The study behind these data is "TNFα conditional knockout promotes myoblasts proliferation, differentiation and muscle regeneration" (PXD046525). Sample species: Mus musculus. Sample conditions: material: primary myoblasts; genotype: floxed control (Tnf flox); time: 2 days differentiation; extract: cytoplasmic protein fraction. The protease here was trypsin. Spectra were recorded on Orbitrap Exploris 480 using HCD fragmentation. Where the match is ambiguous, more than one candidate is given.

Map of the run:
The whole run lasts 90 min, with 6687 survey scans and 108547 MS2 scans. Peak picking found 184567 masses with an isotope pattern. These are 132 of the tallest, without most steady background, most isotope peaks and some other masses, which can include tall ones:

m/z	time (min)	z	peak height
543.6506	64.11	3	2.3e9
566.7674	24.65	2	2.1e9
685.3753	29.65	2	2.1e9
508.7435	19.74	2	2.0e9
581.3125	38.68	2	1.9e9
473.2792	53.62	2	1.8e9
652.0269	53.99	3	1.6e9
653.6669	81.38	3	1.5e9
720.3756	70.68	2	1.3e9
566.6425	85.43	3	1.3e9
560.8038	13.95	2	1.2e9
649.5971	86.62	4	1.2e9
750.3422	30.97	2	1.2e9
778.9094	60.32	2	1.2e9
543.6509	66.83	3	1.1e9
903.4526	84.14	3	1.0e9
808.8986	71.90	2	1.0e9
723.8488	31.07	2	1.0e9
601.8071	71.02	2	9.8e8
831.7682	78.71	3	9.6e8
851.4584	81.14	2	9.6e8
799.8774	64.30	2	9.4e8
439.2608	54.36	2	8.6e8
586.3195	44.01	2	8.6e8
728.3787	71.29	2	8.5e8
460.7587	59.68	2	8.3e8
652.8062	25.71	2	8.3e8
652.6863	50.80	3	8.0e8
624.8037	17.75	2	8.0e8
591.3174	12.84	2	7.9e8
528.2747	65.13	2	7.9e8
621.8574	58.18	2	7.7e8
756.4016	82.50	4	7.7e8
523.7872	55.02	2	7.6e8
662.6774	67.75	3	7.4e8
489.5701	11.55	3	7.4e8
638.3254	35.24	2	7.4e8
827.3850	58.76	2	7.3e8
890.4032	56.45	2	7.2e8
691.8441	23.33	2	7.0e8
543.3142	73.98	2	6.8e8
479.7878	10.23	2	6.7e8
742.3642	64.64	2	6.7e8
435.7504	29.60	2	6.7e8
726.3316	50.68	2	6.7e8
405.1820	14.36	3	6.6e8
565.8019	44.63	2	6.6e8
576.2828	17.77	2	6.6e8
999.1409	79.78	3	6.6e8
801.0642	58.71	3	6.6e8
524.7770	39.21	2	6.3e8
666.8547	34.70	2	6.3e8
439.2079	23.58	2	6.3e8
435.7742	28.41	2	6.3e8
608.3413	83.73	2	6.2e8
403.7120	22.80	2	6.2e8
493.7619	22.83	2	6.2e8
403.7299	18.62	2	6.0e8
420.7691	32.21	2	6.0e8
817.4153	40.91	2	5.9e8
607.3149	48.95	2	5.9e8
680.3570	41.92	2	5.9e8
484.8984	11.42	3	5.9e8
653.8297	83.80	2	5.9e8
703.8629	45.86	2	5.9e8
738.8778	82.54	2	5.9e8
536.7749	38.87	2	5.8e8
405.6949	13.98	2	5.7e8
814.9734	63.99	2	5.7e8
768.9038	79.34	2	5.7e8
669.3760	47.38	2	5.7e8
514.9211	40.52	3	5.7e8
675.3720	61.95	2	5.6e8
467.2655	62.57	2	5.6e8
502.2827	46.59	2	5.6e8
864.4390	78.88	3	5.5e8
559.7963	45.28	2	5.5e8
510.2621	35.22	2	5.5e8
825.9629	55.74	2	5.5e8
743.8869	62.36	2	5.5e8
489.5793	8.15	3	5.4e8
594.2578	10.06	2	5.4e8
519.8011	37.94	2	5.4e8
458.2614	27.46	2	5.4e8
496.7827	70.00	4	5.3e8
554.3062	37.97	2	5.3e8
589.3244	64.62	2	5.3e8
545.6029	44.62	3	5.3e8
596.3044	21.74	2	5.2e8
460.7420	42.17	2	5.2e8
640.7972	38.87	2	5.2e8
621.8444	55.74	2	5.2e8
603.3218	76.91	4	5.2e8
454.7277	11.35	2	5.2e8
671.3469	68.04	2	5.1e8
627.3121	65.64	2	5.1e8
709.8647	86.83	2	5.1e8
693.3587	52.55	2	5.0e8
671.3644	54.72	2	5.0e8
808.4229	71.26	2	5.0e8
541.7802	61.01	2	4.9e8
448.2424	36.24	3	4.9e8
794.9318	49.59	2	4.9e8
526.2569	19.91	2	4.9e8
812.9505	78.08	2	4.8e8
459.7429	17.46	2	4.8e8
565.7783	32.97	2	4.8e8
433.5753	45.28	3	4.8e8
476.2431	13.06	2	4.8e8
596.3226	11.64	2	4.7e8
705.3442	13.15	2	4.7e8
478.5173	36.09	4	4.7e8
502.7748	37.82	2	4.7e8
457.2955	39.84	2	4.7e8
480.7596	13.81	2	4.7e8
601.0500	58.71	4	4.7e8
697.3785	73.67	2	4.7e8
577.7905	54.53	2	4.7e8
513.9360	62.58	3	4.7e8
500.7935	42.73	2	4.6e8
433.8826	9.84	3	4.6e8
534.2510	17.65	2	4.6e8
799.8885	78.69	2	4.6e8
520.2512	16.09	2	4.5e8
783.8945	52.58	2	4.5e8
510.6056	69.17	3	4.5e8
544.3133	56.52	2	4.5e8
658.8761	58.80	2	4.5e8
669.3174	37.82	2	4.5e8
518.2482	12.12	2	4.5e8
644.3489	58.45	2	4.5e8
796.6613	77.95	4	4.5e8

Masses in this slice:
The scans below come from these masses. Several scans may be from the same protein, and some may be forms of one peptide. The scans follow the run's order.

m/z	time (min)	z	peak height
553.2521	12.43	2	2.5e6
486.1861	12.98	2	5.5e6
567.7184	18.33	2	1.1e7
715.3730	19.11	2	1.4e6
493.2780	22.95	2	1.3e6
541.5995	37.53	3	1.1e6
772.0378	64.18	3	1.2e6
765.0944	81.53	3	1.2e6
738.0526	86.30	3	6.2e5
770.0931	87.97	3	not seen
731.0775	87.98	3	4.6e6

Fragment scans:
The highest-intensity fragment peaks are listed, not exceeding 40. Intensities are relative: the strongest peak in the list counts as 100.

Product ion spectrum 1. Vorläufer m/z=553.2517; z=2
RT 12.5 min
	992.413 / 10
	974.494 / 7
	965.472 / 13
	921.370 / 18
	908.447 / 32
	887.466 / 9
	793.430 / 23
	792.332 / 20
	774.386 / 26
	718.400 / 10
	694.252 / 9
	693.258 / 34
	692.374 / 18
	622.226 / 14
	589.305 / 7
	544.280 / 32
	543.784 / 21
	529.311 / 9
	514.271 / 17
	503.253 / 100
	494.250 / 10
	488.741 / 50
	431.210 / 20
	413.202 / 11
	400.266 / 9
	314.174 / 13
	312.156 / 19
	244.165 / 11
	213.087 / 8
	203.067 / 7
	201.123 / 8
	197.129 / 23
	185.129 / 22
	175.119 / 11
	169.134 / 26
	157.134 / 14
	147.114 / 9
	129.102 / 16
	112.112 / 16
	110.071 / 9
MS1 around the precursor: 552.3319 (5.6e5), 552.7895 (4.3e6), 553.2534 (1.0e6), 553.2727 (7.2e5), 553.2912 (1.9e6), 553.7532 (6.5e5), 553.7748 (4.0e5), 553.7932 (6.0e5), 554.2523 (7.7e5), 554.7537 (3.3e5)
Peak assignments: 175.119 [y(1) +R]; 622.226 [y(5)]; 693.258 [y(6) +A]; 792.332 [y(7) +V]; 921.370 [y(8) +E]; 992.413 [y(9) +A]; 185.129 [b(2) +LA]; 314.174 [b(3) +E]; 157.134 [a(2)]
First choice: LAEVAC(+57.02)GDDR - 0.99
Source protein: 14-3-3 protein theta (Ywhaq, P68254)

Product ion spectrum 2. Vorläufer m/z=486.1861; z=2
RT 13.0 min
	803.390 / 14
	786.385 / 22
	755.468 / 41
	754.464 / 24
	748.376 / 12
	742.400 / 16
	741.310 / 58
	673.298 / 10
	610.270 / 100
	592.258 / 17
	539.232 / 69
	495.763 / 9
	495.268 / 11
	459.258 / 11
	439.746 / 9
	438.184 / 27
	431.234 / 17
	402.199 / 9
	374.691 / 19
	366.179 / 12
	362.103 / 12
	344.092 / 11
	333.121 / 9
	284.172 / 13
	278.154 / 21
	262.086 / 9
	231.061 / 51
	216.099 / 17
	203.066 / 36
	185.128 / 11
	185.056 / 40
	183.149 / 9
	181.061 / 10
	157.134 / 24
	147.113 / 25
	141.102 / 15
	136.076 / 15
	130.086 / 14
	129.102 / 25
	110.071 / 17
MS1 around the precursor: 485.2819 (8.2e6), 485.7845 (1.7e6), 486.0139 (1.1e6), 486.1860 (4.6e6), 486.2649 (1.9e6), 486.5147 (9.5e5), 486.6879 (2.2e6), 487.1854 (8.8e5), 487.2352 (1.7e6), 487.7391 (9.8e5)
Peak assignments: 147.113 [y(1) +K]; 278.154 [y(2) +M]; 438.184 [y(3) +C(+57.02)]; 539.232 [y(4) +T]; 610.270 [y(5) +A]; 741.310 [y(6) +M]; 231.061 [b(2) +DD]; 362.103 [b(3) +M]; 129.102 [y(1)-18]; 130.086 [y(1)-17]; 592.258 [y(5)-18]; 344.092 [b(3)-18]; 203.066 [a(2)]; 262.086 [internal-TC(+57.02)]; 333.121 [internal-ATC(+57.02)]
First choice: DDMATC(+57.02)MK - 0.99
Source protein: 14-3-3 protein theta (Ywhaq, P68254)

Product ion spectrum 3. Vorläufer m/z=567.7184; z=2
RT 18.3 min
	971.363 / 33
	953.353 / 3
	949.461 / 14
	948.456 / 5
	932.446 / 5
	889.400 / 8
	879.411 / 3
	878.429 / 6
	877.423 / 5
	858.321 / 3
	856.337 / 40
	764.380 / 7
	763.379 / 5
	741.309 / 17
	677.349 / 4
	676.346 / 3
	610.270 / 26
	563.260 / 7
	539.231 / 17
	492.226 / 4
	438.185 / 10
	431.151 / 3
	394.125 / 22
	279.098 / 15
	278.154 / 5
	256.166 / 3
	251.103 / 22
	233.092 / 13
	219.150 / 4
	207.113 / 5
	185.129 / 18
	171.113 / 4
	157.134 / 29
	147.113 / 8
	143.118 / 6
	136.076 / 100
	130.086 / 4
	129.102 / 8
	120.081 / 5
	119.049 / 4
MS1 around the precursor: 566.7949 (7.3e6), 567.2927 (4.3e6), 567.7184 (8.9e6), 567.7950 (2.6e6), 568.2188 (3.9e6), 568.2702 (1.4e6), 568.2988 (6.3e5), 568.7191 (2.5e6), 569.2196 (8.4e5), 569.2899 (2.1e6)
Against scan 2, the neutral mass is about 163.06 Da heavier. The peaks in common include that scan's y(1), y(2), y(3), y(4), y(5) and y(6). Shifted by that mass: that scan's b(2) to 394.125 (b(3) here).
Peak assignments: 147.113 [y(1) +K]; 278.154 [y(2) +M]; 438.185 [y(3) +C(+57.02)]; 539.231 [y(4) +T]; 610.270 [y(5) +A]; 741.309 [y(6) +M]; 856.337 [y(7) +D]; 971.363 [y(8) +D]; 279.098 [b(2) +YD]; 394.125 [b(3) +D]; 129.102 [y(1)-18]; 130.086 [y(1)-17]; 953.353 [y(8)-18]; 251.103 [a(2)]; 136.076 [imm Y]
First choice: YDDMATC(+57.02)MK - 0.99
Source protein: 14-3-3 protein theta (Ywhaq, P68254)

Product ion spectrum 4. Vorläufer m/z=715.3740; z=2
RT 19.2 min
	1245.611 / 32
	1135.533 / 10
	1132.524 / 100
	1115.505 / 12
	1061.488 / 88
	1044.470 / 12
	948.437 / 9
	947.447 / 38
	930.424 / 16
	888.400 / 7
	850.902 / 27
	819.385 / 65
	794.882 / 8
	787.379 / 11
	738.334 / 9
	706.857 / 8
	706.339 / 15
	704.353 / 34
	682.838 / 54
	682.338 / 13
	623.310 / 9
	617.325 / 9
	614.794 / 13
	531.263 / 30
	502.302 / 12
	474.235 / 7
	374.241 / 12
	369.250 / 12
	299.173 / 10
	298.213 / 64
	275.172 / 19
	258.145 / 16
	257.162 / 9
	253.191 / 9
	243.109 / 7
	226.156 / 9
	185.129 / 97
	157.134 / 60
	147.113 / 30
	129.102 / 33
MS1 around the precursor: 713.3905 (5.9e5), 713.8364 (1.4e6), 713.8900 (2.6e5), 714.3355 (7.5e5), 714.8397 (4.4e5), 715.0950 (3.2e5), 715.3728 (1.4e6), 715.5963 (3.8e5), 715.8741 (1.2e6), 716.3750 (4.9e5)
Peak assignments: 147.113 [y(1) +K]; 275.172 [y(2) +Q]; 374.241 [y(3) +V]; 502.302 [y(4) +Q]; 617.325 [y(5) +D]; 704.353 [y(6) +S]; 819.385 [y(7) +D]; 947.447 [y(8) +Q]; 1061.488 [y(9) +N]; 1132.524 [y(10) +A]; 1245.611 [y(11) +L]; 623.310 [y(11)^2]; 185.129 [b(2) +AL]; 298.213 [b(3) +L]; 369.250 [b(4) +A]; 129.102 [y(1)-18]; 257.162 [y(2)-18]; 258.145 [y(2)-17]; 930.424 [y(8)-17]; 1044.470 [y(9)-17]; 1115.505 [y(10)-17]; 614.794 [y(11)-17^2]; 157.134 [a(2)]; 706.857 [parent-17^2]; 243.109 [internal-NQ]; 299.173 [internal-LAN]
First choice: ALLANQDSDQVQK - 0.90
Source protein: Serine--tRNA ligase, mitochondrial (Sars2, Q9JJL8)

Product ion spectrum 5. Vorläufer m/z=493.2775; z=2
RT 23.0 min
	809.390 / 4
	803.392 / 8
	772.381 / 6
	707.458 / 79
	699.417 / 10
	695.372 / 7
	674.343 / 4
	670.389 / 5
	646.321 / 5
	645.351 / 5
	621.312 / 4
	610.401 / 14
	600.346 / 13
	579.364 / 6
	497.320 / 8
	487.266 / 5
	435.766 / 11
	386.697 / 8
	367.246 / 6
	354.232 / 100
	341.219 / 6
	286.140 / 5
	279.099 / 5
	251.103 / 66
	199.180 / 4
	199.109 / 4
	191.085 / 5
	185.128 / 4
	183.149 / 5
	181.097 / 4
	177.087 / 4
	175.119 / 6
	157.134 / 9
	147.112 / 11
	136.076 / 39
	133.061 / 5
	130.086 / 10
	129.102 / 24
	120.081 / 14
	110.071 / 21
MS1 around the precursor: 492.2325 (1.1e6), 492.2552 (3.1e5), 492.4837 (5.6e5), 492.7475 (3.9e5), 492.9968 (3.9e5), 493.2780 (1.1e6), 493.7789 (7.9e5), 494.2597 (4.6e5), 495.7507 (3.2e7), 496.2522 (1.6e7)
Peak assignments: 147.112 [y(1) +K]; 341.219 [y(3) +PP]; 497.320 [y(4) +R]; 610.401 [y(5) +L]; 707.458 [y(6) +P]; 354.232 [y(6)^2]; 435.766 [y(7)^2 +Y]; 279.099 [b(2) +DY]; 129.102 [y(1)-18]; 130.086 [y(1)-17]; 251.103 [a(2)]; 367.246 [internal-PLR]; 136.076 [imm Y]
First choice: DYPLRPPK - 0.99
Source protein: Ubiquitin-conjugating enzyme E2 G1 (Ube2g1, P62254)

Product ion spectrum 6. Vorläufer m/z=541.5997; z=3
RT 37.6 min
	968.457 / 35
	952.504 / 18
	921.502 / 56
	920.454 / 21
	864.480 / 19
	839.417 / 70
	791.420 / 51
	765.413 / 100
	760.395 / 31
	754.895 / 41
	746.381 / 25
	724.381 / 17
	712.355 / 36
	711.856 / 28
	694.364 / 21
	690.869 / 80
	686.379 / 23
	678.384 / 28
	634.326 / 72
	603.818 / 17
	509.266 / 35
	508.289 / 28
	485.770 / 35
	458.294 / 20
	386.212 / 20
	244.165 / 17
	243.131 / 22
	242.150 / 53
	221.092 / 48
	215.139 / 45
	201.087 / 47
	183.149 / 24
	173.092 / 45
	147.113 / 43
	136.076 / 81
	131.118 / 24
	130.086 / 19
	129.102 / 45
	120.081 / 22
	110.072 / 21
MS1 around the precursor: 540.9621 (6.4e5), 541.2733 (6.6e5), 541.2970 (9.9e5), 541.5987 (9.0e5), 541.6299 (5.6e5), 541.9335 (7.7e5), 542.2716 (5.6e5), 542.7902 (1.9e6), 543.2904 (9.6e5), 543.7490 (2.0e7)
Peak assignments: 508.289 [y(4)]; 694.364 [y(5) +W]; 791.420 [y(6) +P]; 603.818 [y(10)^2]; 711.856 [y(12)^2 +TD]; 201.087 [b(2) +AE]; 173.092 [a(2)]; 136.076 [imm Y]; 712.355 [y(12)^2 iso1]
First choice: AETDTGKEPWGLYR - 0.90
Source protein: Serine--tRNA ligase, mitochondrial (Sars2, Q9JJL8)

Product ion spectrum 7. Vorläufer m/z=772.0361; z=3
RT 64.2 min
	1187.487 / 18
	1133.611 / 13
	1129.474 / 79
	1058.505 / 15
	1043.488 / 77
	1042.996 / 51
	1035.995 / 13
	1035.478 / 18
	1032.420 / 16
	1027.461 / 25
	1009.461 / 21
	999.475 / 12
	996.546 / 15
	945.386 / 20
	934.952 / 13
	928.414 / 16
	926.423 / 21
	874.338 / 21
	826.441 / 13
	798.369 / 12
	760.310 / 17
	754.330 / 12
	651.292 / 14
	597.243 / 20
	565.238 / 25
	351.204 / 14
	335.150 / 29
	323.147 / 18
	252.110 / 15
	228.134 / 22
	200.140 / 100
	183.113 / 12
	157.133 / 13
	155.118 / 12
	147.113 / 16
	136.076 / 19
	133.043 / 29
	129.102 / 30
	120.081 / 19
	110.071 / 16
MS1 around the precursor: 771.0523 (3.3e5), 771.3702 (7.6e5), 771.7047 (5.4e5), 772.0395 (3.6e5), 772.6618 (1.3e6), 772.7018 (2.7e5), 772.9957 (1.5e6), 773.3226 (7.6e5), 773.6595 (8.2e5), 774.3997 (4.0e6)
Peak assignments: 147.113 [y(1) +K]; 351.204 [y(3) +GF]; 826.441 [y(7)]; 996.546 [y(9) +GI]; 1133.611 [y(10) +H]; 934.952 [y(16)^2]; 999.475 [y(17)^2 +E]; 1042.996 [y(18)^2 +S]; 228.134 [b(2) +NI]; 129.102 [y(1)-18]; 926.423 [y(16)-17^2]; 200.140 [a(2)]; 323.147 [internal-QHG]; 110.071 [imm H]; 120.081 [imm F]; 136.076 [imm Y]
First choice: NISENSQDYQHGIFQSIGFK as its M+2 isotope - 0.85
Source protein: tRNA dimethylallyltransferase (Trit1, Q80UN9)

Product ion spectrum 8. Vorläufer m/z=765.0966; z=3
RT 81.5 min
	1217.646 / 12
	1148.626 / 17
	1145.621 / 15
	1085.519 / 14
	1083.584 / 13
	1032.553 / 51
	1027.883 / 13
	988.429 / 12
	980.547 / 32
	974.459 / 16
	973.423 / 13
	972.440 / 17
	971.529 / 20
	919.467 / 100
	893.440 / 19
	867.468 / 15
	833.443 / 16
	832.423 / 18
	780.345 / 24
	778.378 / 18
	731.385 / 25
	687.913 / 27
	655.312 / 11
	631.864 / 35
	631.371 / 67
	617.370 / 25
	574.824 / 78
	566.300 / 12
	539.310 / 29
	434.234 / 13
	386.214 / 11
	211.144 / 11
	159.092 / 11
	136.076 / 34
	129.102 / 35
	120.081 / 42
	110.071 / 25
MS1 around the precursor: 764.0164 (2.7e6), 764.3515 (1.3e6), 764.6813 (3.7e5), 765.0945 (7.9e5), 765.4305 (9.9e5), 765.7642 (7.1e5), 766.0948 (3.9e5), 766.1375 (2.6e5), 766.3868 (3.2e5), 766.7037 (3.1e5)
Peak assignments: 731.385 [y(5)]; 832.423 [y(6) +T]; 919.467 [y(7) +S]; 1032.553 [y(8) +I]; 1145.621 [y(9) +I]; 867.468 [b(8)]; 434.234 [b(8)^2]; 980.547 [b(9) +L]; 539.310 [b(10)^2 +P]; 1148.626 [b(11) +A]; 574.824 [b(11)^2]; 631.371 [b(12)^2 +I]; 687.913 [b(13)^2 +I]; 566.300 [b(11)-17^2]; 211.144 [internal-LP]; 159.092 [imm W]
First choice: KGELRPADLPAIISTWQELR - 0.90
Source protein: Serine--tRNA ligase, mitochondrial (Sars2, Q9JJL8)

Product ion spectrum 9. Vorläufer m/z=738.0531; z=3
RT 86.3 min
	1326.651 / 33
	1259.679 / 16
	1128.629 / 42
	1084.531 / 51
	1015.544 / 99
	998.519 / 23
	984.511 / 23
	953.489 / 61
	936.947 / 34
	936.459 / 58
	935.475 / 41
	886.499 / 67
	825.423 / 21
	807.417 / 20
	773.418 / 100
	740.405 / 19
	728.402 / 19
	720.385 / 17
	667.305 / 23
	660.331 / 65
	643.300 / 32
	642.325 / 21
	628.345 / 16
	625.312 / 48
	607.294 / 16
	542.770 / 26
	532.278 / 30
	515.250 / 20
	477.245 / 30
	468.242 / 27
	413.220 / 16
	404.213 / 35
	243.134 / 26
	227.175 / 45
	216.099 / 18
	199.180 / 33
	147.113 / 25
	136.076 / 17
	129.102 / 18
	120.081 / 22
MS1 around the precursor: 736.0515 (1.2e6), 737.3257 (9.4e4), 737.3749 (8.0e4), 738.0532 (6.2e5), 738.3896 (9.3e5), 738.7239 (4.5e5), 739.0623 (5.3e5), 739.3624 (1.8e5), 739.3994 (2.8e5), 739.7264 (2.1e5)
Peak assignments: 147.113 [y(1) +K]; 404.213 [y(3) +QE]; 532.278 [y(4) +Q]; 660.331 [y(5) +Q]; 773.418 [y(6) +L]; 886.499 [y(7) +I]; 1015.544 [y(8) +E]; 1128.629 [y(9) +L]; 1259.679 [y(10) +M]; 625.312 [b(6)]; 825.423 [b(8) +LS]; 413.220 [b(8)^2]; 953.489 [b(9) +Q]; 477.245 [b(9)^2]; 1084.531 [b(10) +M]; 542.770 [b(10)^2]; 1326.651 [b(12) +LE]; 720.385 [b(13)^2 +I]; 129.102 [y(1)-18]; 515.250 [y(4)-17]; 642.325 [y(5)-18]; 643.300 [y(5)-17]; 998.519 [y(8)-17]; 607.294 [b(6)-18]; 807.417 [b(8)-18]; 935.475 [b(9)-18]; 936.459 [b(9)-17]; 468.242 [b(9)-18^2]; 199.180 [internal-IL-28]; 216.099 [internal-SQ]; 227.175 [internal-IL]; 243.134 [internal-LE]
First choice: LHAVCTLSQMLEILQQQEK - 0.99
Source protein: Uridine 5'-monophosphate synthase (Umps, P13439)

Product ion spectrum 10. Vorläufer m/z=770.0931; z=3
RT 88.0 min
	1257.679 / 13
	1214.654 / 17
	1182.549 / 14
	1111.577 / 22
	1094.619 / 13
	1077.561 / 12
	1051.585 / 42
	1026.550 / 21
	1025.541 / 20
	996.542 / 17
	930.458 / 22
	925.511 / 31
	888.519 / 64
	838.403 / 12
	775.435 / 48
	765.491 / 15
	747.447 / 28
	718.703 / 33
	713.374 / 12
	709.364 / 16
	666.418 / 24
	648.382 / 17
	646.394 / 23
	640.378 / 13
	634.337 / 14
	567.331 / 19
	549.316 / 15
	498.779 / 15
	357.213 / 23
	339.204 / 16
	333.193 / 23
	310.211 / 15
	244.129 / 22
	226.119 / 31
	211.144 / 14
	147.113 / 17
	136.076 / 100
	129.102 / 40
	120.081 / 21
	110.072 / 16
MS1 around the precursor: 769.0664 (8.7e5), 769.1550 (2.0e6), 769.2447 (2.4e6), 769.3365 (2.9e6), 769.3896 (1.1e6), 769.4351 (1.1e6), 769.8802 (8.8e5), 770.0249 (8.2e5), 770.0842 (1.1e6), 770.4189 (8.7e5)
Peak assignments: 147.113 [y(1) +K]; 333.193 [y(2) +W]; 646.394 [y(5) +SLL]; 775.435 [y(6) +E]; 888.519 [y(7) +I]; 1051.585 [y(8) +Y]; 1214.654 [y(9) +Y]; 244.129 [b(2) +DK]; 357.213 [b(3) +I]; 666.418 [b(6) +PIV]; 765.491 [b(7) +V]; 1094.619 [b(11)]; 1257.679 [b(12) +Y]; 129.102 [y(1)-18]; 226.119 [b(2)-18]; 339.204 [b(3)-18]; 211.144 [internal-IP]; 310.211 [internal-PIV]; 136.076 [imm Y]
First choice: DKIPIVVGGTNYYIESLLWK - 0.99
Source protein: tRNA dimethylallyltransferase (Trit1, Q80UN9)
Looks chimeric with: GAHGIIVVYDVTDQESFNNVK [z=3] - 549.316 [b(6)]; 648.382 [b(7)]; 747.447 [b(8)]; 1025.541 [b(10)]

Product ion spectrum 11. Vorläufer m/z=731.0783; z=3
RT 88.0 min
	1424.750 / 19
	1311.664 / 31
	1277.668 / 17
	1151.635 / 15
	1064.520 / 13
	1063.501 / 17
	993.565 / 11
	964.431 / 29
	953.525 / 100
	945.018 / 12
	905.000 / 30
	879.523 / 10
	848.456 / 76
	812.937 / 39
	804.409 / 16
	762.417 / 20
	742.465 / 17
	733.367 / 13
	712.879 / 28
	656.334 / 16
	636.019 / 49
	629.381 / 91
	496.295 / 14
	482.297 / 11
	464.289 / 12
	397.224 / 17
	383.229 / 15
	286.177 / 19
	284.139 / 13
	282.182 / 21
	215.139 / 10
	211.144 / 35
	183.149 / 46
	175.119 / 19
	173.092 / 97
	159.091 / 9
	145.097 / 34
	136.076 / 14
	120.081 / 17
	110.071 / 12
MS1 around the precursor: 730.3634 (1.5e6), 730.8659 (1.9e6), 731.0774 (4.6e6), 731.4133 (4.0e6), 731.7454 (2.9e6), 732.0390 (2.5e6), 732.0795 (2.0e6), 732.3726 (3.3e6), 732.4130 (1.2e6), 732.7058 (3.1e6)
Peak assignments: 175.119 [y(1) +R]; 629.381 [y(5)]; 742.465 [y(6) +I]; 879.523 [y(7) +H]; 993.565 [y(8) +N]; 1151.635 [y(10) +SA]; 1311.664 [y(11) +C(+57.02)]; 656.334 [y(11)^2]; 1424.750 [y(12) +I]; 712.879 [y(12)^2]; 762.417 [y(13)^2 +V]; 812.937 [y(14)^2 +T]; 848.456 [y(15)^2 +A]; 905.000 [y(16)^2 +L]; 953.525 [y(17)^2 +P]; 636.019 [y(17)^3]; 173.092 [b(2) +TA]; 286.177 [b(3) +L]; 383.229 [b(4) +P]; 945.018 [y(17)-17^2]; 145.097 [a(2)]; 183.149 [internal-LP-28]; 211.144 [internal-LP]; 282.182 [internal-ALP]; 482.297 [internal-PLATV]; 110.071 [imm H]
First choice: TALPLATVIC(+57.02)SANHIPMLIR - 0.99
Source protein: Uridine 5'-monophosphate synthase (Umps, P13439)

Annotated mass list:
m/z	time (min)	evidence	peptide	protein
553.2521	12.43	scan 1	LAEVAC(+57.02)GDDR	Ywhaq
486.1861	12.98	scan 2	DDMATC(+57.02)MK	Ywhaq
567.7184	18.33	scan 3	YDDMATC(+57.02)MK	Ywhaq
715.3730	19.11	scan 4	ALLANQDSDQVQK	Sars2
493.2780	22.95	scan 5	DYPLRPPK	Ube2g1
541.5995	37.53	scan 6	AETDTGKEPWGLYR	Sars2
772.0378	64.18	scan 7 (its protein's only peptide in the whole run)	NISENSQDYQHGIFQSIGFK as its M+2 isotope	Trit1 (rests on one peptide)
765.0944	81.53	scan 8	KGELRPADLPAIISTWQELR	Sars2
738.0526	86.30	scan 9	LHAVCTLSQMLEILQQQEK	Umps
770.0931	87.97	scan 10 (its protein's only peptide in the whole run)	DKIPIVVGGTNYYIESLLWK	Trit1 (rests on one peptide)
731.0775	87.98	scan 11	TALPLATVIC(+57.02)SANHIPMLIR	Umps

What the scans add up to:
- Scans 1, 2 and 3: 3 peptides of 14-3-3 protein theta (Ywhaq, P68254). These scans cover residues 19-27 and 129-138 of its 245 residues.
- Scans 4, 6 and 8: 3 peptides of Serine--tRNA ligase, mitochondrial (Sars2, Q9JJL8). These scans cover residues 78-97, 119-131 and 331-344 of its 518 residues.
- Scans 7 and 10: 2 peptides of tRNA dimethylallyltransferase (Trit1, Q80UN9). These scans cover residues 113-132 and 267-286 of its 467 residues.
- Scans 9 and 11: 2 peptides of Uridine 5'-monophosphate synthase (Umps, P13439). These scans cover residues 77-96 and 170-188 of its 481 residues.